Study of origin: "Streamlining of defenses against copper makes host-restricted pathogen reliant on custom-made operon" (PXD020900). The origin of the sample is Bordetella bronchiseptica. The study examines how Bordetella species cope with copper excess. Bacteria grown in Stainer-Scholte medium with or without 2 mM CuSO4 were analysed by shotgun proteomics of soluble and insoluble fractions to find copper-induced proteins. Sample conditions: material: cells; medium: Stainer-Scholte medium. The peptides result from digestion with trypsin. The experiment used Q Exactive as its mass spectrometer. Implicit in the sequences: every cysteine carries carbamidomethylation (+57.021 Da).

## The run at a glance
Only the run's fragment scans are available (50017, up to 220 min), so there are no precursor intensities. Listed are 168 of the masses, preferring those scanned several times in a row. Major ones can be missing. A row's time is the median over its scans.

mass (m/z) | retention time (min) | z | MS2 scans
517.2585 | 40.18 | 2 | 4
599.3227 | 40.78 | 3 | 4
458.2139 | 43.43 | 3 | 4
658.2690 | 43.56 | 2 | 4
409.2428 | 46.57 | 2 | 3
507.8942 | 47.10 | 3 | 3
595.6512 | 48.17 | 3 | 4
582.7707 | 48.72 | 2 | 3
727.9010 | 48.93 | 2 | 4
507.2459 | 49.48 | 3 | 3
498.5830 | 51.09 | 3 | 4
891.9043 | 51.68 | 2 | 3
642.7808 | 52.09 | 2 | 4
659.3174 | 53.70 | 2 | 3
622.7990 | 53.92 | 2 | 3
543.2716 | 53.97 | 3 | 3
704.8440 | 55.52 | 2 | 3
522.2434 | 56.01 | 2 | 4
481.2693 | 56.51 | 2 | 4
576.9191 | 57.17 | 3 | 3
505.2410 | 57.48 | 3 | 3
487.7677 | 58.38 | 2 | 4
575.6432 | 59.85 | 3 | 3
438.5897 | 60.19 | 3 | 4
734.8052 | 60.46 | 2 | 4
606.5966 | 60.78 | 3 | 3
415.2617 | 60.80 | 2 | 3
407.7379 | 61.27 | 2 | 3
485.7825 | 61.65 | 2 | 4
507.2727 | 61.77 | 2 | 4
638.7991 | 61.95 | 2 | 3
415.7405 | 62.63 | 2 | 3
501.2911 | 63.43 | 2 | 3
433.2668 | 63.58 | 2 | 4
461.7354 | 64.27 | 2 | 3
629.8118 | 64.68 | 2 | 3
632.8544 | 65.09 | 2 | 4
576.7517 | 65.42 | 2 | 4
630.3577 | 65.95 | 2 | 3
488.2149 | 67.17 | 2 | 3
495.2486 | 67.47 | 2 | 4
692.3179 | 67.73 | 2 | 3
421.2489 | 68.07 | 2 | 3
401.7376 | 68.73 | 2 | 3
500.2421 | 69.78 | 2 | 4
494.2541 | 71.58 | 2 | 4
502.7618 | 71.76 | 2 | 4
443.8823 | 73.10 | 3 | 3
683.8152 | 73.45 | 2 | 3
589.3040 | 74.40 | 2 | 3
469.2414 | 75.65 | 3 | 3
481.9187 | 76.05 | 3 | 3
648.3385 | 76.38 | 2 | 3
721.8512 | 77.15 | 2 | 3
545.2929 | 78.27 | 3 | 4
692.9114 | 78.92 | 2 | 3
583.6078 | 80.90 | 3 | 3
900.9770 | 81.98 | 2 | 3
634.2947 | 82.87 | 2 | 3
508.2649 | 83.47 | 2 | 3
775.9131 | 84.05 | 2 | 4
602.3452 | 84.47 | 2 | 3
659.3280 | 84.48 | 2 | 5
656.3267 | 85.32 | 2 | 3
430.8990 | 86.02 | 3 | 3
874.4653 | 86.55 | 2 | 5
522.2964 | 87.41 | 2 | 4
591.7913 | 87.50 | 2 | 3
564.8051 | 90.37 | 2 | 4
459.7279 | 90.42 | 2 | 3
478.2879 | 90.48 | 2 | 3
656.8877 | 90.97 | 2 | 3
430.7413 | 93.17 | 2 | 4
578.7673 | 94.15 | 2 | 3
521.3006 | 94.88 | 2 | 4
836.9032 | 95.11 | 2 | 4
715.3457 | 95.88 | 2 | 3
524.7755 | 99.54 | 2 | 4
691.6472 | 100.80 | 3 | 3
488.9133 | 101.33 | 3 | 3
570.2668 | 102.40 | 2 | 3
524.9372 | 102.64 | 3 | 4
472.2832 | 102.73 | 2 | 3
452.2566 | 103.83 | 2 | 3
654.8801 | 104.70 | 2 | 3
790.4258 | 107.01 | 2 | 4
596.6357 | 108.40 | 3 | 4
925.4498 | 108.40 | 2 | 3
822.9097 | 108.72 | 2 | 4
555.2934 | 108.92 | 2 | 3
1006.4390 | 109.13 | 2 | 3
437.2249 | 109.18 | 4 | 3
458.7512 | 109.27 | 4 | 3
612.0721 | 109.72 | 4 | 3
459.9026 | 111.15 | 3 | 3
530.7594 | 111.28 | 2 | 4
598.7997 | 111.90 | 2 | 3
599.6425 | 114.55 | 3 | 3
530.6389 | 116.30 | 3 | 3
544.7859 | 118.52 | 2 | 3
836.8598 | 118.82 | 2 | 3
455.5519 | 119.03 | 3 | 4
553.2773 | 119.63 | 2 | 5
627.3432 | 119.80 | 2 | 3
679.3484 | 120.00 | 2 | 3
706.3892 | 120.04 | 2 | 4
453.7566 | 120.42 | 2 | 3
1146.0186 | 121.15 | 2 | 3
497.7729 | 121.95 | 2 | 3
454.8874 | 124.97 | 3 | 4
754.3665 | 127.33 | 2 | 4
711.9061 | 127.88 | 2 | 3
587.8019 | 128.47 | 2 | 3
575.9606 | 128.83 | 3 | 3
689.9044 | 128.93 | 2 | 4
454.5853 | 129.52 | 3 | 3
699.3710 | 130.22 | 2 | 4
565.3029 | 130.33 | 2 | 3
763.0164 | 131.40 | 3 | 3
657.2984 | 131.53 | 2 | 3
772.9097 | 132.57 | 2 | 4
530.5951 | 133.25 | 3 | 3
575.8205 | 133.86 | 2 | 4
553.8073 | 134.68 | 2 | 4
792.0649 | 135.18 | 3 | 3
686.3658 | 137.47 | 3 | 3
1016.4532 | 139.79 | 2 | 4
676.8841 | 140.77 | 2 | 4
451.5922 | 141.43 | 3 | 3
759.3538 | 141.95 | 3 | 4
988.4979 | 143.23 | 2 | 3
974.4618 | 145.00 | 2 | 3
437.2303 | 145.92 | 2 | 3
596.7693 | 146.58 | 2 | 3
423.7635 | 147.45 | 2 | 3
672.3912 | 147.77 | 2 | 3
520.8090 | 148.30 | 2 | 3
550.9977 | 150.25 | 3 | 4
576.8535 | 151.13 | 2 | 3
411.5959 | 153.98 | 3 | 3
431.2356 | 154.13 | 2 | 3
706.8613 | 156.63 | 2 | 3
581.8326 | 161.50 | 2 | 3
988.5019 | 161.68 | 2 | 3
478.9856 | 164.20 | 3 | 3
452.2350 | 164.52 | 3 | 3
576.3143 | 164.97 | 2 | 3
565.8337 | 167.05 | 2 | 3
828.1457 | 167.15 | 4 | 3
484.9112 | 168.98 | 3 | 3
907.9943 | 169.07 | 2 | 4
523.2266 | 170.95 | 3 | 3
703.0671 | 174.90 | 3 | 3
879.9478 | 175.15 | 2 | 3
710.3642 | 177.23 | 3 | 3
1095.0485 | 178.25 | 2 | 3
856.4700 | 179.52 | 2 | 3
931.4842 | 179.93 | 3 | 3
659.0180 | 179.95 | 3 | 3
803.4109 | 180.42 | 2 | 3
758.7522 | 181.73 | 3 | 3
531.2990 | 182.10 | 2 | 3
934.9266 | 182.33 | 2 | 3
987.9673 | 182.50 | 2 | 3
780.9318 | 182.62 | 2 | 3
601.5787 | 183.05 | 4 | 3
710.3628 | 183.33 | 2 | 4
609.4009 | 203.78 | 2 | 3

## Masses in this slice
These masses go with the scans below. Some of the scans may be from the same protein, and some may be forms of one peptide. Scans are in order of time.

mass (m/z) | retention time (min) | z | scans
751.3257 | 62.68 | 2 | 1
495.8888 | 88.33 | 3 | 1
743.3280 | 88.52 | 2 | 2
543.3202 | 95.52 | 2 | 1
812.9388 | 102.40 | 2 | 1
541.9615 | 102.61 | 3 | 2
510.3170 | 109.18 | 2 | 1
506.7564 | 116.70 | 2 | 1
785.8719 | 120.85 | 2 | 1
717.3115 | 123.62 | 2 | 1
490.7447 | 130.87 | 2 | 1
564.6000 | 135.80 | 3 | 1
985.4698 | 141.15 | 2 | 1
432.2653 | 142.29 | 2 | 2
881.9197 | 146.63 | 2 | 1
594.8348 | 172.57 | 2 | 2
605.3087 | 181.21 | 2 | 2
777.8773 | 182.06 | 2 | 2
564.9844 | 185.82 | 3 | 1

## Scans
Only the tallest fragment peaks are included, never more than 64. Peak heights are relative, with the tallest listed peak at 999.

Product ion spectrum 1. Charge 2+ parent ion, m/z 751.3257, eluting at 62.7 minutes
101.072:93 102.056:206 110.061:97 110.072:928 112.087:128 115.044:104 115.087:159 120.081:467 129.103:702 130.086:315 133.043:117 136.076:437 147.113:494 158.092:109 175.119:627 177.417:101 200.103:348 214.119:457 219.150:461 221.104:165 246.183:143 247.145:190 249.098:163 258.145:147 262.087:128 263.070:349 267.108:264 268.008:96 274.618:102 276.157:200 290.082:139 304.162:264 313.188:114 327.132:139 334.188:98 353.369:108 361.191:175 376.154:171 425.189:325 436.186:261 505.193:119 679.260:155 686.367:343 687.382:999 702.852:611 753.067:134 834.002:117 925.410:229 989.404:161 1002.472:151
Peptide: VFEHGM(ox)SYVCEK
Conf.: very likely
Could also be: none close
Ion assignments:
101.072 93 ?
102.056 206 E immonium
110.061 97 ?
110.072 928 H immonium
112.087 128 ?
115.044 104 ?
115.087 159 ?
120.081 467 F immonium
129.103 702 y(1)-H2O
130.086 315 y(1)-NH3
133.043 117 C(cam) immonium
136.076 437 Y immonium
147.113 494 y(1)
158.092 109 ?
175.119 627 ?
177.417 101 ?
200.103 348 ?
214.119 457 ?
219.150 461 a(2)
221.104 165 ?
246.183 143 ?
247.145 190 b(2)
249.098 163 ?
258.145 147 y(2)-H2O
262.087 128 ?
263.070 349 ?
267.108 264 ?
268.008 96 ?
274.618 102 ?
276.157 200 y(2)
290.082 139 ?
304.162 264 ?
313.188 114 ?
327.132 139 ?
334.188 98 ?
353.369 108 ?
361.191 175 ?
376.154 171 ?
425.189 325 ?
436.186 261 y(3)
505.193 119 ?
679.260 155 ?
686.367 343 ?
687.382 999 ?
702.852 611 ?
753.067 134 ?
834.002 117 ?
925.410 229 y(8)-CH4SO
989.404 161 y(8)
1002.472 151 b(9)-CH4SO

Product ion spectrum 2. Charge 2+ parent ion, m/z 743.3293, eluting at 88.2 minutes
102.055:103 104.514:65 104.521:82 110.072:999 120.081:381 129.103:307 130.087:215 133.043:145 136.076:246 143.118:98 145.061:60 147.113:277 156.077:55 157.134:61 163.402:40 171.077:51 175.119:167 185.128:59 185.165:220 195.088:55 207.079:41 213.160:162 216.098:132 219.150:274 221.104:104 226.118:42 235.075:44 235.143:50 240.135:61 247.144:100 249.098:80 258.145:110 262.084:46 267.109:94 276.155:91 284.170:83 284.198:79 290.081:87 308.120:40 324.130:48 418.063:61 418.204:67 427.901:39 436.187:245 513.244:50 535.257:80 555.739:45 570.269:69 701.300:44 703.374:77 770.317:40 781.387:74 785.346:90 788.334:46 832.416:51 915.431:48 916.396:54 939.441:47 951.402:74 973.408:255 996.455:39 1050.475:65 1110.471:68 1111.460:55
Against scan 1, this peptide measures about 15.99 Da lighter. Recurring here: that scan's b(2), y(1), y(2) and y(3). Moved by the same mass: scan 1's y(8) to 973.408.
Peptide: VFEHGMSYVCEK
Conf.: near certain
Could also be: none close
Ion assignments:
102.055 103 E immonium
104.514 65 ?
104.521 82 ?
110.072 999 H immonium
120.081 381 F immonium
129.103 307 y(1)-H2O
130.087 215 y(1)-NH3
133.043 145 C(cam) immonium
136.076 246 Y immonium
143.118 98 ?
145.061 60 ?
147.113 277 y(1)
156.077 55 ?
157.134 61 ?
163.402 40 ?
171.077 51 ?
175.119 167 ?
185.128 59 ?
185.165 220 ?
195.088 55 internal HG
207.079 41 ?
213.160 162 ?
216.098 132 ?
219.150 274 a(2)
221.104 104 ?
226.118 42 ?
235.075 44 ?
235.143 50 ?
240.135 61 ?
247.144 100 b(2)
249.098 80 internal EH-H2O
258.145 110 y(2)-H2O
262.084 46 internal CE-CO
267.109 94 internal EH
276.155 91 y(2)
284.170 83 ?
284.198 79 ?
290.081 87 internal CE
308.120 40 ?
324.130 48 internal EHG
418.063 61 ?
418.204 67 ?
427.901 39 ?
436.187 245 y(3)
513.244 50 b(4)
535.257 80 y(4)
555.739 45 y(9)²⁺
570.269 69 b(5)
701.300 44 b(6)
703.374 77 ?
770.317 40 b(7)-H2O
781.387 74 ?
785.346 90 y(6)
788.334 46 b(7)
832.416 51 ?
915.431 48 ?
916.396 54 y(7)
939.441 47 ?
951.402 74 b(8)
973.408 255 y(8)
996.455 39 ?
1050.475 65 b(9)
1110.471 68 y(9)
1111.460 55 ?

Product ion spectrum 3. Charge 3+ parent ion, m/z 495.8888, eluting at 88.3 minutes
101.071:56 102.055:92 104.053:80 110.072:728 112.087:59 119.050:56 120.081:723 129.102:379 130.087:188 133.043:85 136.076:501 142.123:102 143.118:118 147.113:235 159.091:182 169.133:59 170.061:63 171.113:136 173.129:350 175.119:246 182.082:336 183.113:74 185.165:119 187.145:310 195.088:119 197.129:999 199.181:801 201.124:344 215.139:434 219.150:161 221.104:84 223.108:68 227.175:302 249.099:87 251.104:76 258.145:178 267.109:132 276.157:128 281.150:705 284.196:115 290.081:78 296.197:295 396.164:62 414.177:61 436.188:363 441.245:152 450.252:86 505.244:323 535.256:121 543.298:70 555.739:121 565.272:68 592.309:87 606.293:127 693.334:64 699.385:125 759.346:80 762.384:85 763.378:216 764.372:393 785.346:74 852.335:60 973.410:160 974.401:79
Same neutral mass as scan 2, at another charge and at about the same time. Recurring here: scan 2's y(1), y(2), y(3), y(4), y(6), y(8) and y(9)²⁺.
Peptide: VFEHGMSYVCEK
Conf.: near certain
Could also be: none close
Ion assignments:
101.071 56 ?
102.055 92 E immonium
104.053 80 M immonium
110.072 728 H immonium
112.087 59 ?
119.050 56 ?
120.081 723 F immonium
129.102 379 y(1)-H2O
130.087 188 y(1)-NH3
133.043 85 C(cam) immonium
136.076 501 Y immonium
142.123 102 ?
143.118 118 ?
147.113 235 y(1)
159.091 182 ?
169.133 59 ?
170.061 63 ?
171.113 136 ?
173.129 350 ?
175.119 246 ?
182.082 336 ?
183.113 74 ?
185.165 119 ?
187.145 310 ?
195.088 119 ?
197.129 999 ?
199.181 801 ?
201.124 344 ?
215.139 434 ?
219.150 161 a(2)
221.104 84 ?
223.108 68 ?
227.175 302 ?
249.099 87 ?
251.104 76 ?
258.145 178 y(2)-H2O
267.109 132 ?
276.157 128 y(2)
281.150 705 ?
284.196 115 ?
290.081 78 ?
296.197 295 ?
396.164 62 internal FEH-H2O
414.177 61 internal FEH
436.188 363 y(3)
441.245 152 ?
450.252 86 ?
505.244 323 ?
535.256 121 y(4)
543.298 70 ?
555.739 121 y(9)²⁺
565.272 68 ?
592.309 87 ?
606.293 127 ?
693.334 64 ?
699.385 125 ?
759.346 80 ?
762.384 85 ?
763.378 216 ?
764.372 393 ?
785.346 74 y(6)
852.335 60 ?
973.410 160 y(8)
974.401 79 ?
Likely co-fragmented peptide: ILGVTPGM(ox)GK [z=2] - 227.175 b(2); 284.196 b(3); 505.244 y(5); 606.293 y(6); 762.384 y(8)

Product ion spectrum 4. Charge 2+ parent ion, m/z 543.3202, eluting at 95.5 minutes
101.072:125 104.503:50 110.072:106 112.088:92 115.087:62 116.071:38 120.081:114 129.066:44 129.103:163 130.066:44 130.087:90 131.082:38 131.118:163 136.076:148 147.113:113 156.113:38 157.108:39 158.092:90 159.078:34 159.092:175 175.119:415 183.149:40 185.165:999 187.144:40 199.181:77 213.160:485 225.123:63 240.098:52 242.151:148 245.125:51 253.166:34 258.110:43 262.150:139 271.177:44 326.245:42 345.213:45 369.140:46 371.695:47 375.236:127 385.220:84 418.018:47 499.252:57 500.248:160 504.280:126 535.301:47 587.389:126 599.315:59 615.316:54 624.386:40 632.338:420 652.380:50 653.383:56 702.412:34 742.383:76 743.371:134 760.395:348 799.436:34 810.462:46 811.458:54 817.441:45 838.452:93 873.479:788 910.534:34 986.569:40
Peptide: VILQQEISR
Conf.: near certain
Could also be: none close
Ion assignments:
101.072 125 Q immonium
104.503 50 ?
110.072 106 ?
112.088 92 R-NH3 immonium
115.087 62 ?
116.071 38 ?
120.081 114 ?
129.066 44 ?
129.103 163 ?
130.066 44 ?
130.087 90 ?
131.082 38 ?
131.118 163 ?
136.076 148 ?
147.113 113 ?
156.113 38 ?
157.108 39 y(1)-H2O
158.092 90 y(1)-NH3
159.078 34 ?
159.092 175 ?
175.119 415 y(1)
183.149 40 ?
185.165 999 a(2)
187.144 40 ?
199.181 77 ?
213.160 485 b(2)
225.123 63 ?
240.098 52 internal QE-H2O
242.151 148 internal LQ
245.125 51 y(2)-NH3
253.166 34 ?
258.110 43 internal QE
262.150 139 y(2)
271.177 44 ?
326.245 42 b(3)
345.213 45 ?
369.140 46 ?
371.695 47 y(6)-H2O²⁺
375.236 127 y(3)
385.220 84 ?
418.018 47 ?
499.252 57 internal LQQE
500.248 160 ?
504.280 126 y(4)
535.301 47 ?
587.389 126 ?
599.315 59 ?
615.316 54 y(5)-NH3
624.386 40 ?
632.338 420 y(5)
652.380 50 ?
653.383 56 ?
702.412 34 ?
742.383 76 y(6)-H2O
743.371 134 y(6)-NH3
760.395 348 y(6)
799.436 34 ?
810.462 46 ?
811.458 54 ?
817.441 45 ?
838.452 93 ?
873.479 788 y(7)
910.534 34 ?
986.569 40 y(8)
Likely co-fragmented peptide: RIDDVVTLR [z=2] - 385.220 b(3); 500.248 b(4); 587.389 y(5); 599.315 b(5); 702.412 y(6); 799.436 b(7); 817.441 y(7)

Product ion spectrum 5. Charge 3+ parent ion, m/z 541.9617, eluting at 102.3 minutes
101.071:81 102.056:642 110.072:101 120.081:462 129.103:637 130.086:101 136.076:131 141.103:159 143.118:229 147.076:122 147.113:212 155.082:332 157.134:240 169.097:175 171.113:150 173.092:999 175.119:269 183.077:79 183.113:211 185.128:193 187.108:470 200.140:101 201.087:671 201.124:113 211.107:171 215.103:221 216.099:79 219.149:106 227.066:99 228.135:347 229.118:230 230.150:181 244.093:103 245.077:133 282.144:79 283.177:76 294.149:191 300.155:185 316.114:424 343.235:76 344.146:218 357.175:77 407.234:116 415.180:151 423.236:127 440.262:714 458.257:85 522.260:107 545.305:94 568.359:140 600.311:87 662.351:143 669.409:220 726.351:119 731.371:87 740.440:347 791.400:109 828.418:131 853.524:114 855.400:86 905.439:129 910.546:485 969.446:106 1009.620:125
Peptide: AEDVEAVGLATKPPAR
Conf.: near certain
Could also be: none close
Ion assignments:
101.071 81 ?
102.056 642 E immonium
110.072 101 ?
120.081 462 ?
129.103 637 ?
130.086 101 ?
136.076 131 ?
141.103 159 ?
143.118 229 ?
147.076 122 ?
147.113 212 ?
155.082 332 ?
157.134 240 ?
169.097 175 ?
171.113 150 ?
173.092 999 a(2)
175.119 269 y(1)
183.077 79 b(2)-H2O
183.113 211 ?
185.128 193 ?
187.108 470 ?
200.140 101 ?
201.087 671 b(2)
201.124 113 ?
211.107 171 ?
215.103 221 ?
216.099 79 ?
219.149 106 ?
227.066 99 ?
228.135 347 ?
229.118 230 ?
230.150 181 ?
244.093 103 ?
245.077 133 ?
282.144 79 internal VEA-H2O
283.177 76 ?
294.149 191 ?
300.155 185 internal VEA
316.114 424 b(3)
343.235 76 ?
344.146 218 internal EDV
357.175 77 ?
407.234 116 ?
415.180 151 b(4)
423.236 127 y(4)-NH3
440.262 714 y(4)
458.257 85 ?
522.260 107 ?
545.305 94 ?
568.359 140 y(5)
600.311 87 ?
662.351 143 ?
669.409 220 y(6)
726.351 119 ?
731.371 87 ?
740.440 347 y(7)
791.400 109 ?
828.418 131 ?
853.524 114 y(8)
855.400 86 ?
905.439 129 ?
910.546 485 y(9)
969.446 106 ?
1009.620 125 y(10)
Likely co-fragmented peptide: INEGFDLM(ox)K [z=2] - 147.113 y(1); 228.135 b(2); 294.149 y(2); 357.175 b(3); 407.234 y(3); 522.260 y(4); 726.351 y(6)

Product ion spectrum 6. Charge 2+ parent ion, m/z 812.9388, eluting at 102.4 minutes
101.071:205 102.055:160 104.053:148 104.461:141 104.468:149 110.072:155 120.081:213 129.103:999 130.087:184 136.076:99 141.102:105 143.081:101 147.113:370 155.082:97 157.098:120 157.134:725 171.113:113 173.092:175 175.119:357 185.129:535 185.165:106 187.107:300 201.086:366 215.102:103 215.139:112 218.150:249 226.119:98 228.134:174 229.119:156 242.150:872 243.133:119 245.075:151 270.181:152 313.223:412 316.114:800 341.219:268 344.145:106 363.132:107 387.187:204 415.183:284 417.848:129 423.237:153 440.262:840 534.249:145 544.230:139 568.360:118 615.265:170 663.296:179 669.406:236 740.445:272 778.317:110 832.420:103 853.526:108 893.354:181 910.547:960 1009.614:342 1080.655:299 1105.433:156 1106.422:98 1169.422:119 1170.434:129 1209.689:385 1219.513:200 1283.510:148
Peptide: AEDVEAVGLATKPPAR as its M+1 isotope
Conf.: near certain
Could also be: none close
Ion assignments:
101.071 205 ?
102.055 160 E immonium
104.053 148 ?
104.461 141 ?
104.468 149 ?
110.072 155 ?
120.081 213 ?
129.103 999 ?
130.087 184 ?
136.076 99 ?
141.102 105 ?
143.081 101 ?
147.113 370 ?
155.082 97 ?
157.098 120 ?
157.134 725 ?
171.113 113 ?
173.092 175 a(2)
175.119 357 y(1)
185.129 535 ?
185.165 106 ?
187.107 300 ?
201.086 366 b(2)
215.102 103 ?
215.139 112 ?
218.150 249 ?
226.119 98 ?
228.134 174 internal AVG
229.119 156 ?
242.150 872 internal GLA
243.133 119 ?
245.075 151 ?
270.181 152 internal VGL
313.223 412 ?
316.114 800 b(3)
341.219 268 internal AVGL
344.145 106 internal EDV
363.132 107 ?
387.187 204 a(4)
415.183 284 b(4)
417.848 129 ?
423.237 153 y(4)-NH3
440.262 840 y(4)
534.249 145 ?
544.230 139 b(5)
568.360 118 y(5)
615.265 170 b(6)
663.296 179 ?
669.406 236 y(6)
740.445 272 y(7)
778.317 110 ?
832.420 103 ?
853.526 108 y(8)
893.354 181 ?
910.547 960 y(9)
1009.614 342 y(10)
1080.655 299 y(11)
1105.433 156 ?
1106.422 98 ?
1169.422 119 ?
1170.434 129 ?
1209.689 385 y(12)
1219.513 200 ?
1283.510 148 ?

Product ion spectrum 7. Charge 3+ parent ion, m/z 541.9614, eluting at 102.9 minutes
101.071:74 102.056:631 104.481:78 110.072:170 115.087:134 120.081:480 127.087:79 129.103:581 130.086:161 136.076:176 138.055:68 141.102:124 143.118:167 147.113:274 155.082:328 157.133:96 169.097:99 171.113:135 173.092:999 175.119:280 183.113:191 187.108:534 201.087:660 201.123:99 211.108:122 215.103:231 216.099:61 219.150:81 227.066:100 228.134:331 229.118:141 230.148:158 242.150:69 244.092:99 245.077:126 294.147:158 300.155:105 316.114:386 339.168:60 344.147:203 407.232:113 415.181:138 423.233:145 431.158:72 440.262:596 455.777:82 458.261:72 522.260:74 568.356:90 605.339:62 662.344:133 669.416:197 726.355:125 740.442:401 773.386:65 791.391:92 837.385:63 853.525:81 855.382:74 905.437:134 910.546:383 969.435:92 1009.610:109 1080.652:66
The same precursor as scan 5. The peaks in common include scan 5's b(4), y(1), y(4), y(5), y(7), y(8), y(9) and y(10).
Peptide: AEDVEAVGLATKPPAR
Conf.: near certain
Could also be: none close
Ion assignments:
101.071 74 ?
102.056 631 E immonium
104.481 78 ?
110.072 170 ?
115.087 134 ?
120.081 480 ?
127.087 79 ?
129.103 581 ?
130.086 161 ?
136.076 176 ?
138.055 68 ?
141.102 124 ?
143.118 167 ?
147.113 274 ?
155.082 328 ?
157.133 96 ?
169.097 99 ?
171.113 135 ?
173.092 999 a(2)
175.119 280 y(1)
183.113 191 ?
187.108 534 ?
201.087 660 b(2)
201.123 99 ?
211.108 122 ?
215.103 231 ?
216.099 61 ?
219.150 81 ?
227.066 100 ?
228.134 331 internal AVG
229.118 141 ?
230.148 158 ?
242.150 69 internal GLA
244.092 99 ?
245.077 126 ?
294.147 158 ?
300.155 105 internal VEA
316.114 386 b(3)
339.168 60 ?
344.147 203 internal EDV
407.232 113 ?
415.181 138 b(4)
423.233 145 y(4)-NH3
431.158 72 ?
440.262 596 y(4)
455.777 82 y(9)²⁺
458.261 72 ?
522.260 74 ?
568.356 90 y(5)
605.339 62 ?
662.344 133 ?
669.416 197 ?
726.355 125 ?
740.442 401 y(7)
773.386 65 ?
791.391 92 ?
837.385 63 ?
853.525 81 y(8)
855.382 74 ?
905.437 134 ?
910.546 383 y(9)
969.435 92 ?
1009.610 109 y(10)
1080.652 66 y(11)

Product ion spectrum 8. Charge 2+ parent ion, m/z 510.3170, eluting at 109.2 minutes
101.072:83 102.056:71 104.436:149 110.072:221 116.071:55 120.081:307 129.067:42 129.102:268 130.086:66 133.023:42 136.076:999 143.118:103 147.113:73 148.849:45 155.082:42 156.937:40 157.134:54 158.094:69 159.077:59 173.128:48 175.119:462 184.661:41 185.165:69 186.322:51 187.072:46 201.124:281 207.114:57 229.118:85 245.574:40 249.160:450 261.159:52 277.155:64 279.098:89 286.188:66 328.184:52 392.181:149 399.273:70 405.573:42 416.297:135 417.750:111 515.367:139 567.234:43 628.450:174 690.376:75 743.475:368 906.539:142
Peptide: LYDLVLKR
Conf.: near certain
Could also be: none close
Ion assignments:
101.072 83 ?
102.056 71 ?
104.436 149 ?
110.072 221 ?
116.071 55 ?
120.081 307 ?
129.067 42 ?
129.102 268 ?
130.086 66 ?
133.023 42 ?
136.076 999 Y immonium
143.118 103 ?
147.113 73 ?
148.849 45 ?
155.082 42 ?
156.937 40 ?
157.134 54 ?
158.094 69 y(1)-NH3
159.077 59 ?
173.128 48 ?
175.119 462 y(1)
184.661 41 ?
185.165 69 ?
186.322 51 ?
187.072 46 ?
201.124 281 internal DL-CO
207.114 57 ?
229.118 85 internal DL
245.574 40 ?
249.160 450 a(2)
261.159 52 ?
277.155 64 b(2)
279.098 89 internal YD
286.188 66 y(2)-NH3
328.184 52 internal DLV
392.181 149 b(3)
399.273 70 y(3)-NH3
405.573 42 ?
416.297 135 y(3)
417.750 111 ?
515.367 139 y(4)
567.234 43 ?
628.450 174 y(5)
690.376 75 ?
743.475 368 y(6)
906.539 142 y(7)

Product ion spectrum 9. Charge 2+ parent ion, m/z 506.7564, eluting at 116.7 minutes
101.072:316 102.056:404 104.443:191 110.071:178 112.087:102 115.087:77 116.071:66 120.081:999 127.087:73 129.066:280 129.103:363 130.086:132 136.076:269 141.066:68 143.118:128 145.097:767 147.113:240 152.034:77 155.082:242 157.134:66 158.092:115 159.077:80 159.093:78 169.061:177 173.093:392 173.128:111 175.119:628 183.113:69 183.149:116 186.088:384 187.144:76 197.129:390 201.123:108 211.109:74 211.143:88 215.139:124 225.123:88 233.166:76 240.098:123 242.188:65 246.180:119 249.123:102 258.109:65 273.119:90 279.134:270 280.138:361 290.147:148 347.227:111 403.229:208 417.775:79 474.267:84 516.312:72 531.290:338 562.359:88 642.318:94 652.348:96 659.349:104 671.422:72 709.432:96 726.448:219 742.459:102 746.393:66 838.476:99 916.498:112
Peptide: (pyro)-QIEQGALDR
Conf.: near certain
Could also be: none close
Ion assignments:
101.072 316 Q immonium
102.056 404 E immonium
104.443 191 ?
110.071 178 ?
112.087 102 R-NH3 immonium
115.087 77 ?
116.071 66 ?
120.081 999 ?
127.087 73 ?
129.066 280 ?
129.103 363 ?
130.086 132 ?
136.076 269 ?
141.066 68 ?
143.118 128 ?
145.097 767 ?
147.113 240 ?
152.034 77 ?
155.082 242 ?
157.134 66 ?
158.092 115 y(1)-NH3
159.077 80 ?
159.093 78 ?
169.061 177 ?
173.093 392 ?
173.128 111 ?
175.119 628 y(1)
183.113 69 ?
183.149 116 ?
186.088 384 ?
187.144 76 ?
197.129 390 a(2)
201.123 108 ?
211.109 74 ?
211.143 88 ?
215.139 124 ?
225.123 88 b(2)
233.166 76 ?
240.098 123 ?
242.188 65 ?
246.180 119 ?
249.123 102 ?
258.109 65 ?
273.119 90 y(2)-NH3
279.134 270 ?
280.138 361 ?
290.147 148 y(2)
347.227 111 ?
403.229 208 y(3)
417.775 79 ?
474.267 84 y(4)
516.312 72 ?
531.290 338 y(5)
562.359 88 ?
642.318 94 y(6)-NH3
652.348 96 ?
659.349 104 y(6)
671.422 72 ?
709.432 96 ?
726.448 219 ?
742.459 102 ?
746.393 66 ?
838.476 99 ?
916.498 112 ?

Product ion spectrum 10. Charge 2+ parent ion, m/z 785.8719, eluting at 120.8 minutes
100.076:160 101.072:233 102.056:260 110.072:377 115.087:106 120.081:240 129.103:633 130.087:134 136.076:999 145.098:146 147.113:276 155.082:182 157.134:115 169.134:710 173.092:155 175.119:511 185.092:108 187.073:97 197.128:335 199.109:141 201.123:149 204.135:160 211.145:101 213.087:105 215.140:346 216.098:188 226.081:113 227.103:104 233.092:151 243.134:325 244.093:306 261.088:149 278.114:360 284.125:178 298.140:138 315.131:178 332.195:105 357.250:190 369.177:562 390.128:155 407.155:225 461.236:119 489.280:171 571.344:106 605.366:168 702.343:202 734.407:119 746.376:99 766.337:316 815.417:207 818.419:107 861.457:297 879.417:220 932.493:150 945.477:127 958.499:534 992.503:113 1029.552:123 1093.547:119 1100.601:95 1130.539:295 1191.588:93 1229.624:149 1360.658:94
Peptide: YNEATLLSAM(ox)EGAGK
Conf.: near certain
Could also be: none close
Ion assignments:
100.076 160 ?
101.072 233 ?
102.056 260 E immonium
110.072 377 ?
115.087 106 ?
120.081 240 ?
129.103 633 y(1)-H2O
130.087 134 y(1)-NH3
136.076 999 Y immonium
145.098 146 ?
147.113 276 y(1)
155.082 182 ?
157.134 115 ?
169.134 710 ?
173.092 155 ?
175.119 511 ?
185.092 108 ?
187.073 97 ?
197.128 335 ?
199.109 141 ?
201.123 149 ?
204.135 160 y(2)
211.145 101 ?
213.087 105 ?
215.140 346 ?
216.098 188 ?
226.081 113 ?
227.103 104 ?
233.092 151 ?
243.134 325 ?
244.093 306 ?
261.088 149 b(2)-NH3
278.114 360 b(2)
284.125 178 ?
298.140 138 ?
315.131 178 internal NEA
332.195 105 y(4)
357.250 190 ?
369.177 562 ?
390.128 155 b(3)-NH3
407.155 225 b(3)
461.236 119 y(5)
489.280 171 ?
571.344 106 ?
605.366 168 ?
702.343 202 y(8)-CH4SO
734.407 119 ?
746.376 99 ?
766.337 316 y(8)
815.417 207 ?
818.419 107 ?
861.457 297 ?
879.417 220 y(9)
932.493 150 ?
945.477 127 b(9)-H2O
958.499 534 ?
992.503 113 y(10)
1029.552 123 y(11)-CH4SO
1093.547 119 y(11)
1100.601 95 y(12)-CH4SO
1130.539 295 ?
1191.588 93 ?
1229.624 149 ?
1360.658 94 ?

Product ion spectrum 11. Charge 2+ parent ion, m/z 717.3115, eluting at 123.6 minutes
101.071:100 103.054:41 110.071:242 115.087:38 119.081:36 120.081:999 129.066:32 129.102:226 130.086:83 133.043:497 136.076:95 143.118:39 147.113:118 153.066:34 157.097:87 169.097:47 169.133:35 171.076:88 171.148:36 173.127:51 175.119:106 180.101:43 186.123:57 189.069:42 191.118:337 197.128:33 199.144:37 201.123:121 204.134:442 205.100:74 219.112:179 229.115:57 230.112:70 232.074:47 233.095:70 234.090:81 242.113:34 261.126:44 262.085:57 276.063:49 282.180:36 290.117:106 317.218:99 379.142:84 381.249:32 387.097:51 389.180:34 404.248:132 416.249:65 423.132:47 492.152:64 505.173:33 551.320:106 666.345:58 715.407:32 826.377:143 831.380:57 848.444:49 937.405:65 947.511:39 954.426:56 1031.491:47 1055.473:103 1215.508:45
Peptide: FACTQCDFSIGK
Conf.: near certain
Could also be: none close
Ion assignments:
101.071 100 Q immonium
103.054 41 ?
110.071 242 ?
115.087 38 ?
119.081 36 ?
120.081 999 F immonium
129.066 32 ?
129.102 226 y(1)-H2O
130.086 83 y(1)-NH3
133.043 497 C(cam) immonium
136.076 95 ?
143.118 39 ?
147.113 118 y(1)
153.066 34 ?
157.097 87 ?
169.097 47 ?
169.133 35 ?
171.076 88 ?
171.148 36 ?
173.127 51 internal SI-CO
175.119 106 ?
180.101 43 ?
186.123 57 y(2)-H2O
189.069 42 ?
191.118 337 a(2)
197.128 33 ?
199.144 37 ?
201.123 121 internal SI
204.134 442 y(2)
205.100 74 ?
219.112 179 b(2)
229.115 57 ?
230.112 70 internal TQ
232.074 47 internal AC
233.095 70 ?
234.090 81 internal CT-CO
242.113 34 ?
261.126 44 ?
262.085 57 internal CT
276.063 49 internal CD
282.180 36 ?
290.117 106 ?
317.218 99 y(3)
379.142 84 b(3)
381.249 32 ?
387.097 51 ?
389.180 34 ?
404.248 132 y(4)
416.249 65 ?
423.132 47 internal CDF
492.152 64 ?
505.173 33 internal TQCD
551.320 106 y(5)
666.345 58 y(6)
715.407 32 ?
826.377 143 y(7)
831.380 57 ?
848.444 49 ?
937.405 65 y(8)-NH3
947.511 39 ?
954.426 56 y(8)
1031.491 47 ?
1055.473 103 y(9)
1215.508 45 y(10)

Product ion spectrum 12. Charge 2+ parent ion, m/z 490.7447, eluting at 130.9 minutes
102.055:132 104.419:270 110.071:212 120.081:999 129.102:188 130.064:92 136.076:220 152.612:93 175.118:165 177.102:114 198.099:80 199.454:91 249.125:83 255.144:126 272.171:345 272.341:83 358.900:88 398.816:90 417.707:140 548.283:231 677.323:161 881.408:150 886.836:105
Peptide: VGFEFEPR
Conf.: near certain
Could also be: none close
Ion assignments:
102.055 132 E immonium
104.419 270 ?
110.071 212 ?
120.081 999 F immonium
129.102 188 a(2)
130.064 92 ?
136.076 220 ?
152.612 93 ?
175.118 165 y(1)
177.102 114 ?
198.099 80 ?
199.454 91 ?
249.125 83 ?
255.144 126 y(2)-NH3
272.171 345 y(2)
272.341 83 ?
358.900 88 ?
398.816 90 ?
417.707 140 ?
548.283 231 y(4)
677.323 161 y(5)
881.408 150 y(7)
886.836 105 ?

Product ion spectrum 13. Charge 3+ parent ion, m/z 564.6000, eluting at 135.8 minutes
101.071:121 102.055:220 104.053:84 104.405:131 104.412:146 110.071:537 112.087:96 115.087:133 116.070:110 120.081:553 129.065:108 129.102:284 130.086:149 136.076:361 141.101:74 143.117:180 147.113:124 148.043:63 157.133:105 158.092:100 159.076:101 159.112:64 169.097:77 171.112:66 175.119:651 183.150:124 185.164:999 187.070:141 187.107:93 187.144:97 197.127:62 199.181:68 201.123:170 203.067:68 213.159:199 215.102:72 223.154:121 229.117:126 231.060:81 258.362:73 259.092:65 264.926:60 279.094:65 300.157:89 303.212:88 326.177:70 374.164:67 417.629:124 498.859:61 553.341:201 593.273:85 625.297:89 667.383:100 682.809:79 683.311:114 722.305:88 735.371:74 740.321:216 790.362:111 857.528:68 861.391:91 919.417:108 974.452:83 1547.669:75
Peptide: LVDDEELREAMSER
Conf.: very likely
Could also be: none close
Ion assignments:
101.071 121 ?
102.055 220 E immonium
104.053 84 M immonium
104.405 131 ?
104.412 146 ?
110.071 537 ?
112.087 96 R-NH3 immonium
115.087 133 ?
116.070 110 ?
120.081 553 ?
129.065 108 ?
129.102 284 ?
130.086 149 ?
136.076 361 ?
141.101 74 ?
143.117 180 ?
147.113 124 ?
148.043 63 ?
157.133 105 ?
158.092 100 y(1)-NH3
159.076 101 ?
159.112 64 ?
169.097 77 ?
171.112 66 ?
175.119 651 y(1)
183.150 124 ?
185.164 999 a(2)
187.070 141 ?
187.107 93 ?
187.144 97 ?
197.127 62 ?
199.181 68 ?
201.123 170 ?
203.067 68 ?
213.159 199 b(2)
215.102 72 ?
223.154 121 ?
229.117 126 ?
231.060 81 ?
258.362 73 ?
259.092 65 ?
264.926 60 ?
279.094 65 ?
300.157 89 ?
303.212 88 ?
326.177 70 ?
374.164 67 y(3)-NH3
417.629 124 ?
498.859 61 ?
553.341 201 ?
593.273 85 y(5)
625.297 89 y(10)²⁺
667.383 100 ?
682.809 79 y(11)²⁺
683.311 114 y(11)²⁺+i
722.305 88 y(6)
735.371 74 ?
740.321 216 y(12)²⁺
790.362 111 ?
857.528 68 ?
861.391 91 y(7)-NH3
919.417 108 ?
974.452 83 ?
1547.669 75 ?

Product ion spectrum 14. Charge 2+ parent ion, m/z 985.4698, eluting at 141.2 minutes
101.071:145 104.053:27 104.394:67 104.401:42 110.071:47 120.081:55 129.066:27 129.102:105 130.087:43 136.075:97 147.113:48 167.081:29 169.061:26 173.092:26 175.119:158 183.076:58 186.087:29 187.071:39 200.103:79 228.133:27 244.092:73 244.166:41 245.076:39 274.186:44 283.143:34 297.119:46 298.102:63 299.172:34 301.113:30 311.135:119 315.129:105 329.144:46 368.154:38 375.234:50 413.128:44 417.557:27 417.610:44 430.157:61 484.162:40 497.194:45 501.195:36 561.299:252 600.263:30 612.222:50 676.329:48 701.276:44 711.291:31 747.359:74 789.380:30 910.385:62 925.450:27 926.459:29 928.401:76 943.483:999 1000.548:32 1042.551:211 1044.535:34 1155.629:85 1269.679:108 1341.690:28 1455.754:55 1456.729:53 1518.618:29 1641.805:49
Peptide: EAQGEDANLVPVADGETVR
Conf.: very likely
Could also be: none close
Ion assignments:
101.071 145 Q immonium
104.053 27 ?
104.394 67 ?
104.401 42 ?
110.071 47 ?
120.081 55 ?
129.066 27 ?
129.102 105 ?
130.087 43 ?
136.075 97 ?
147.113 48 ?
167.081 29 ?
169.061 26 internal GE-H2O
173.092 26 a(2)
175.119 158 y(1)
183.076 58 b(2)-H2O
186.087 29 internal QG
187.071 39 internal GE
200.103 79 internal AQ
228.133 27 internal NL
244.092 73 internal ADG
244.166 41 ?
245.076 39 internal ED
274.186 44 y(2)
283.143 34 ?
297.119 46 internal QGE-H2O
298.102 63 ?
299.172 34 internal ANL
301.113 30 internal DAN
311.135 119 b(3)-H2O
315.129 105 internal QGE
329.144 46 b(3)
368.154 38 b(4)-H2O
375.234 50 y(3)
413.128 44 ?
417.557 27 ?
417.610 44 ?
430.157 61 internal QGED
484.162 40 ?
497.194 45 b(5)-H2O
501.195 36 ?
561.299 252 y(5)
600.263 30 ?
612.222 50 b(6)-H2O
676.329 48 y(6)
701.276 44 b(7)
711.291 31 ?
747.359 74 y(7)
789.380 30 ?
910.385 62 b(9)-H2O
925.450 27 ?
926.459 29 y(9)-NH3
928.401 76 b(9)
943.483 999 y(9)
1000.548 32 ?
1042.551 211 y(10)
1044.535 34 ?
1155.629 85 y(11)
1269.679 108 y(12)
1341.690 28 ?
1455.754 55 y(14)
1456.729 53 ?
1518.618 29 ?
1641.805 49 y(16)

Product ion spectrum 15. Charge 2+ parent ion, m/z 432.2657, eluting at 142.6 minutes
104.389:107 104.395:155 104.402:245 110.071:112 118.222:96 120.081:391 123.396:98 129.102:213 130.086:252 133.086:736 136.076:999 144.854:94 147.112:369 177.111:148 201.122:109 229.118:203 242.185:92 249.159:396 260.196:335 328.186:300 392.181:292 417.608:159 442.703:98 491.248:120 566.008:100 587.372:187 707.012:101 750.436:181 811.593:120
Against scan 8, this peptide measures about 156.10 Da lighter. The peaks in common include that scan's b(3). Moved by the same mass: that scan's y(3) to 260.196 (y(2) here), y(6) to 587.372 (y(5) here), y(7) to 750.436 (y(6) here).
Peptide: LYDLVLK
Conf.: near certain
Could also be: none close
Ion assignments:
104.389 107 ?
104.395 155 ?
104.402 245 ?
110.071 112 ?
118.222 96 ?
120.081 391 ?
123.396 98 ?
129.102 213 y(1)-H2O
130.086 252 y(1)-NH3
133.086 736 ?
136.076 999 Y immonium
144.854 94 ?
147.112 369 y(1)
177.111 148 ?
201.122 109 internal DL-CO
229.118 203 internal DL
242.185 92 y(2)-H2O
249.159 396 a(2)
260.196 335 y(2)
328.186 300 internal DLV
392.181 292 b(3)
417.608 159 ?
442.703 98 ?
491.248 120 internal YDLV
566.008 100 ?
587.372 187 y(5)
707.012 101 ?
750.436 181 y(6)
811.593 120 ?

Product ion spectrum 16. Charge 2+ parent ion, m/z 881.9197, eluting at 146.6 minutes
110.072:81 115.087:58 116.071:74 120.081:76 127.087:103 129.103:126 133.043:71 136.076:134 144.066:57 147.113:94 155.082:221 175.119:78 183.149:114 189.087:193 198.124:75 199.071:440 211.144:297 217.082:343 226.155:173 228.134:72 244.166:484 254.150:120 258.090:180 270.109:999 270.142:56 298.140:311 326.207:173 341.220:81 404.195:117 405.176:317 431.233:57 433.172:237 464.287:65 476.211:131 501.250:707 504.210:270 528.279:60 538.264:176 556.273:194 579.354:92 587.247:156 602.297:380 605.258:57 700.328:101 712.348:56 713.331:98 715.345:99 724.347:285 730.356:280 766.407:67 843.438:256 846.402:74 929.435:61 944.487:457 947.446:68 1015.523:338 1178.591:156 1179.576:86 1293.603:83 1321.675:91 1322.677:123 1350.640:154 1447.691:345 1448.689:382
Peptide: DTVPGDYATLQTPCPK
Conf.: near certain
Could also be: none close
Ion assignments:
110.072 81 ?
115.087 58 ?
116.071 74 ?
120.081 76 ?
127.087 103 internal PG-CO
129.103 126 y(1)-H2O
133.043 71 C(cam) immonium
136.076 134 Y immonium
144.066 57 ?
147.113 94 y(1)
155.082 221 internal PG
175.119 78 ?
183.149 114 ?
189.087 193 a(2)
198.124 75 ?
199.071 440 b(2)-H2O
211.144 297 ?
217.082 343 b(2)
226.155 173 y(2)-H2O
228.134 72 ?
244.166 484 y(2)
254.150 120 internal VPG
258.090 180 internal PC
270.109 999 internal PGD
270.142 56 ?
298.140 311 b(3)-H2O
326.207 173 ?
341.220 81 ?
404.195 117 y(3)
405.176 317 ?
431.233 57 ?
433.172 237 internal PGDY
464.287 65 ?
476.211 131 ?
501.250 707 y(4)
504.210 270 internal PGDYA
528.279 60 ?
538.264 176 ?
556.273 194 ?
579.354 92 ?
587.247 156 ?
602.297 380 y(5)
605.258 57 internal PGDYAT
700.328 101 ?
712.348 56 y(6)-H2O
713.331 98 y(6)-NH3
715.345 99 y(13)-H2O²⁺
724.347 285 y(13)²⁺
730.356 280 y(6)
766.407 67 ?
843.438 256 y(7)
846.402 74 ?
929.435 61 ?
944.487 457 y(8)
947.446 68 ?
1015.523 338 y(9)
1178.591 156 y(10)
1179.576 86 ?
1293.603 83 ?
1321.675 91 ?
1322.677 123 ?
1350.640 154 y(12)
1447.691 345 y(13)
1448.689 382 y(13)+i

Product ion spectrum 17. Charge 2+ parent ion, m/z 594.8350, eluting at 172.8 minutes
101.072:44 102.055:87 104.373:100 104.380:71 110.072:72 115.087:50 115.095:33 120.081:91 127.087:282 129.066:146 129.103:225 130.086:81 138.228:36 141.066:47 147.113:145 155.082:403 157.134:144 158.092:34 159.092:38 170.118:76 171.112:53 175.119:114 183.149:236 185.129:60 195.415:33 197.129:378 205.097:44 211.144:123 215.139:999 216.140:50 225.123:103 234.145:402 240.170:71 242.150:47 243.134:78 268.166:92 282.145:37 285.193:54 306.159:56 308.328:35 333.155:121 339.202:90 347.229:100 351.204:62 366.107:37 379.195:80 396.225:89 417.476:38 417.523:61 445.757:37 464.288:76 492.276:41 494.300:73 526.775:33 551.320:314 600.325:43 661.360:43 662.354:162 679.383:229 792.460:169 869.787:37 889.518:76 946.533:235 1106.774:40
Peptide: EIGPLQGFISK
Conf.: near certain
Could also be: none close
Ion assignments:
101.072 44 Q immonium
102.055 87 a(1)
104.373 100 ?
104.380 71 ?
110.072 72 ?
115.087 50 ?
115.095 33 ?
120.081 91 F immonium
127.087 282 internal GP-CO
129.066 146 ?
129.103 225 y(1)-H2O
130.086 81 y(1)-NH3
138.228 36 ?
141.066 47 ?
147.113 145 y(1)
155.082 403 internal GP
157.134 144 ?
158.092 34 ?
159.092 38 ?
170.118 76 ?
171.112 53 internal IG
175.119 114 ?
183.149 236 internal PL-CO
185.129 60 ?
195.415 33 ?
197.129 378 ?
205.097 44 internal GF
211.144 123 internal PL
215.139 999 a(2)
216.140 50 ?
225.123 103 b(2)-H2O
234.145 402 y(2)
240.170 71 ?
242.150 47 internal LQ
243.134 78 b(2)
268.166 92 internal IGP
282.145 37 b(3)-H2O
285.193 54 ?
306.159 56 ?
308.328 35 ?
333.155 121 internal QGF
339.202 90 internal PLQ
347.229 100 y(3)
351.204 62 ?
366.107 37 ?
379.195 80 b(4)-H2O
396.225 89 internal GPLQ
417.476 38 ?
417.523 61 ?
445.757 37 ?
464.288 76 ?
492.276 41 b(5)-H2O
494.300 73 y(4)
526.775 33 ?
551.320 314 y(5)
600.325 43 ?
661.360 43 y(6)-H2O
662.354 162 y(6)-NH3
679.383 229 y(6)
792.460 169 y(7)
869.787 37 ?
889.518 76 y(8)
946.533 235 y(9)
1106.774 40 ?

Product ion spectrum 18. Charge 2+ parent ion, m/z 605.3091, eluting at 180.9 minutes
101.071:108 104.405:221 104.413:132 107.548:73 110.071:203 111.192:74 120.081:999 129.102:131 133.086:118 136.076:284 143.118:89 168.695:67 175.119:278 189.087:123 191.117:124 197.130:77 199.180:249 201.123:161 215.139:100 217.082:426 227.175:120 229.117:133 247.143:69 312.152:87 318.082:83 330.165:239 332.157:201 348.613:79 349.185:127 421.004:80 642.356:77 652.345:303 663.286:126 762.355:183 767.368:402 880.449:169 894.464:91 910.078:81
Peptide: TDLLDGFVSSR
Conf.: near certain
Could also be: none close
Ion assignments:
101.071 108 ?
104.405 221 ?
104.413 132 ?
107.548 73 ?
110.071 203 ?
111.192 74 ?
120.081 999 F immonium
129.102 131 ?
133.086 118 ?
136.076 284 ?
143.118 89 ?
168.695 67 ?
175.119 278 y(1)
189.087 123 a(2)
191.117 124 ?
197.130 77 ?
199.180 249 internal LL-CO
201.123 161 internal DL-CO
215.139 100 ?
217.082 426 b(2)
227.175 120 internal LL
229.117 133 internal DL
247.143 69 internal FV
312.152 87 b(3)-H2O
318.082 83 ?
330.165 239 b(3)
332.157 201 y(3)-NH3
348.613 79 ?
349.185 127 y(3)
421.004 80 ?
642.356 77 ?
652.345 303 y(6)
663.286 126 ?
762.355 183 b(7)
767.368 402 y(7)
880.449 169 y(8)
894.464 91 ?
910.078 81 ?

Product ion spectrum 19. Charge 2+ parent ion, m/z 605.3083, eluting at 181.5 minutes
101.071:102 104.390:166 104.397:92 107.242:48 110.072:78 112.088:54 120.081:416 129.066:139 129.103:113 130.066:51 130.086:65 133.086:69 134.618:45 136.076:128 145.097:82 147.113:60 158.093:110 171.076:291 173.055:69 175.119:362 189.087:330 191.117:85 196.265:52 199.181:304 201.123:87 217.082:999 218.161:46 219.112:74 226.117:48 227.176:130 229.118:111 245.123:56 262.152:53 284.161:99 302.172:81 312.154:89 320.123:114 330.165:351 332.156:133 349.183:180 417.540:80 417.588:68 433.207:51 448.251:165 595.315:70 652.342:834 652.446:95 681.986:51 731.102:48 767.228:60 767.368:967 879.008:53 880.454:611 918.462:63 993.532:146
The same precursor as scan 18. The peaks in common include scan 18's b(2), b(3), y(1), y(3), y(6), y(7) and y(8).
Peptide: TDLLDGFVSSR
Conf.: near certain
Could also be: none close
Ion assignments:
101.071 102 ?
104.390 166 ?
104.397 92 ?
107.242 48 ?
110.072 78 ?
112.088 54 R-NH3 immonium
120.081 416 F immonium
129.066 139 ?
129.103 113 ?
130.066 51 ?
130.086 65 ?
133.086 69 ?
134.618 45 ?
136.076 128 ?
145.097 82 ?
147.113 60 ?
158.093 110 y(1)-NH3
171.076 291 ?
173.055 69 internal DG
175.119 362 y(1)
189.087 330 a(2)
191.117 85 ?
196.265 52 ?
199.181 304 internal LL-CO
201.123 87 internal DL-CO
217.082 999 b(2)
218.161 46 ?
219.112 74 ?
226.117 48 ?
227.176 130 internal LL
229.118 111 internal DL
245.123 56 y(2)-NH3
262.152 53 y(2)
284.161 99 ?
302.172 81 a(3)
312.154 89 b(3)-H2O
320.123 114 internal DGF
330.165 351 b(3)
332.156 133 y(3)-NH3
349.183 180 y(3)
417.540 80 ?
417.588 68 ?
433.207 51 internal LDGF
448.251 165 y(4)
595.315 70 y(5)
652.342 834 y(6)
652.446 95 ?
681.986 51 ?
731.102 48 ?
767.228 60 ?
767.368 967 y(7)
879.008 53 ?
880.454 611 y(8)
918.462 63 ?
993.532 146 y(9)

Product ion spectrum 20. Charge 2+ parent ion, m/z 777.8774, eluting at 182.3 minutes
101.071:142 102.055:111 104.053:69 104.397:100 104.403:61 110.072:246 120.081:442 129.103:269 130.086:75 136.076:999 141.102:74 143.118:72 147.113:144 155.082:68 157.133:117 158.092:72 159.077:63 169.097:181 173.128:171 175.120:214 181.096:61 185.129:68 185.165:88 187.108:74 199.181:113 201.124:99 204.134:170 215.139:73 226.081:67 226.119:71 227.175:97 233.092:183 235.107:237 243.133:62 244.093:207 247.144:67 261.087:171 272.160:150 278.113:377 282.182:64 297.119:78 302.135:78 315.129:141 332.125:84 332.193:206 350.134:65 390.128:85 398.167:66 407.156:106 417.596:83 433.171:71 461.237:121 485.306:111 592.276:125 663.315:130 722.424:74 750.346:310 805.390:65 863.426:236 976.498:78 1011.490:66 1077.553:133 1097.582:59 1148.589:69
Relative to scan 10, the neutral mass is about 15.99 Da lighter. Shared peaks include that scan's b(2), b(3), y(1), y(2), y(4) and y(5). Moved by the same mass: scan 10's y(8) to 750.346, y(9) to 863.426, y(11) to 1077.553.
Peptide: YNEATLLSAMEGAGK
Conf.: near certain
Could also be: none close
Ion assignments:
101.071 142 ?
102.055 111 E immonium
104.053 69 M immonium
104.397 100 ?
104.403 61 ?
110.072 246 ?
120.081 442 ?
129.103 269 y(1)-H2O
130.086 75 y(1)-NH3
136.076 999 Y immonium
141.102 74 ?
143.118 72 ?
147.113 144 y(1)
155.082 68 ?
157.133 117 ?
158.092 72 ?
159.077 63 internal SA
169.097 181 ?
173.128 171 internal LS-CO
175.120 214 ?
181.096 61 ?
185.129 68 ?
185.165 88 ?
187.108 74 y(2)-NH3
199.181 113 internal LL-CO
201.124 99 internal LS
204.134 170 y(2)
215.139 73 internal TL
226.081 67 internal NE-H2O
226.119 71 ?
227.175 97 internal LL
233.092 183 ?
235.107 237 ?
243.133 62 ?
244.093 207 internal NE
247.144 67 ?
261.087 171 b(2)-NH3
272.160 150 internal LSA
278.113 377 b(2)
282.182 64 ?
297.119 78 internal NEA-H2O
302.135 78 internal EAT
315.129 141 internal NEA
332.125 84 internal AME
332.193 206 y(4)
350.134 65 ?
390.128 85 b(3)-NH3
398.167 66 ?
407.156 106 b(3)
417.596 83 ?
433.171 71 ?
461.237 121 y(5)
485.306 111 ?
592.276 125 y(6)
663.315 130 y(7)
722.424 74 ?
750.346 310 y(8)
805.390 65 ?
863.426 236 y(9)
976.498 78 ?
1011.490 66 ?
1077.553 133 y(11)
1097.582 59 ?
1148.589 69 y(12)

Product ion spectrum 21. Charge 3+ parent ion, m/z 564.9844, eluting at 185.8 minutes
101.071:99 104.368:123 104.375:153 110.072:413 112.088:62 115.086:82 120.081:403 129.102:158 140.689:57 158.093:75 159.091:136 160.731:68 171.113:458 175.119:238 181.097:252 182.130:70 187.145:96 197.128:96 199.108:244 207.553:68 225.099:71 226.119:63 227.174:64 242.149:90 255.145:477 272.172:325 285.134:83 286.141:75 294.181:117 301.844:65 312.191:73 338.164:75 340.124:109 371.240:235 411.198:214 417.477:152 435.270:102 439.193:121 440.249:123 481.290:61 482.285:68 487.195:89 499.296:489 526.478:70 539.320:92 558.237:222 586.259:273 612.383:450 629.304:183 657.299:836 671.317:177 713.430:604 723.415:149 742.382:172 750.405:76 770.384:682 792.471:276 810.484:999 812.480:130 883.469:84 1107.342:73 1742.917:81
Peptide: VSDHFAIIPTLQVPR
Conf.: near certain
Could also be: none close
Ion assignments:
101.071 99 Q immonium
104.368 123 ?
104.375 153 ?
110.072 413 H immonium
112.088 62 R-NH3 immonium
115.086 82 ?
120.081 403 F immonium
129.102 158 ?
140.689 57 ?
158.093 75 y(1)-NH3
159.091 136 ?
160.731 68 ?
171.113 458 internal PT-CO
175.119 238 y(1)
181.097 252 internal PT-H2O
182.130 70 ?
187.145 96 ?
197.128 96 internal VP
199.108 244 internal PT
207.553 68 ?
225.099 71 ?
226.119 63 ?
227.174 64 internal II
242.149 90 internal LQ
255.145 477 y(2)-NH3
272.172 325 y(2)
285.134 83 internal HF
286.141 75 ?
294.181 117 internal IPT-H2O
301.844 65 ?
312.191 73 internal IPT
338.164 75 ?
340.124 109 internal SDH
371.240 235 y(3)
411.198 214 a(4)
417.477 152 ?
435.270 102 ?
439.193 121 b(4)
440.249 123 internal PTLQ
481.290 61 y(4)-H2O
482.285 68 ?
487.195 89 internal SDHF
499.296 489 y(4)
526.478 70 ?
539.320 92 internal PTLQV
558.237 222 ?
586.259 273 b(5)
612.383 450 y(5)
629.304 183 a(6)
657.299 836 b(6)
671.317 177 ?
713.430 604 y(6)
723.415 149 ?
742.382 172 ?
750.405 76 ?
770.384 682 b(7)
792.471 276 y(7)-H2O
810.484 999 y(7)
812.480 130 ?
883.469 84 b(8)
1107.342 73 ?
1742.917 81 ?

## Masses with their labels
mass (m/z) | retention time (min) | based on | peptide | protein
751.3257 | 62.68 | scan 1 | VFEHGM(ox)SYVCEK | DNA topoisomerase (A0ABR4RIT1)
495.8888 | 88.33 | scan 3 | VFEHGMSYVCEK | DNA topoisomerase (A0ABR4RIT1)
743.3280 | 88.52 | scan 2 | VFEHGMSYVCEK | DNA topoisomerase (A0ABR4RIT1)
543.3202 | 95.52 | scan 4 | VILQQEISR | DNA topoisomerase (A0ABR4RIT1)
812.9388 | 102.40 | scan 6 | AEDVEAVGLATKPPAR as its M+1 isotope | DNA topoisomerase (A0ABR4RIT1)
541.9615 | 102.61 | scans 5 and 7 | AEDVEAVGLATKPPAR | DNA topoisomerase (A0ABR4RIT1)
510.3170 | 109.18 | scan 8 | LYDLVLKR | DNA topoisomerase (A0ABR4RIT1)
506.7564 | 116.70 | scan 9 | (pyro)-QIEQGALDR | DNA topoisomerase (A0ABR4RIT1)
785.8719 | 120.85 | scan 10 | YNEATLLSAM(ox)EGAGK | DNA topoisomerase (A0ABR4RIT1)
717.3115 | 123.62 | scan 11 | FACTQCDFSIGK | DNA topoisomerase (A0ABR4RIT1)
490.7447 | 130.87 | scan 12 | VGFEFEPR | DNA topoisomerase (A0ABR4RIT1)
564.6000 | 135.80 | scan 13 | LVDDEELREAMSER | DNA topoisomerase (A0ABR4RIT1)
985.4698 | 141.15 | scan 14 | EAQGEDANLVPVADGETVR | DNA topoisomerase (A0ABR4RIT1)
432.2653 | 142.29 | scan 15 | LYDLVLK | DNA topoisomerase (A0ABR4RIT1)
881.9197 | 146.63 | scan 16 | DTVPGDYATLQTPCPK | DNA topoisomerase (A0ABR4RIT1)
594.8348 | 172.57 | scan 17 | EIGPLQGFISK | DNA topoisomerase (A0ABR4RIT1)
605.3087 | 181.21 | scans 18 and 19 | TDLLDGFVSSR | DNA topoisomerase (A0ABR4RIT1)
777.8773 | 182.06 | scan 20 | YNEATLLSAMEGAGK | DNA topoisomerase (A0ABR4RIT1)
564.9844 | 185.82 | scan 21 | VSDHFAIIPTLQVPR | DNA topoisomerase (A0ABR4RIT1)

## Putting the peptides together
- Scans 1, 2, 3, 4, 5, 6, 7, 8, 9, 10, 11, 12, 13, 14, 15, 16, 17, 18, 19, 20 and 21: 15 peptides of DNA topoisomerase (topB_1, A0ABR4RIT1). These scans cover residues 385-399, 408-415, 459-522, 586-594, 618-633, 645-656, 676-686, 736-747, 762-770, 782-792 and 809-816 of its 875 residues.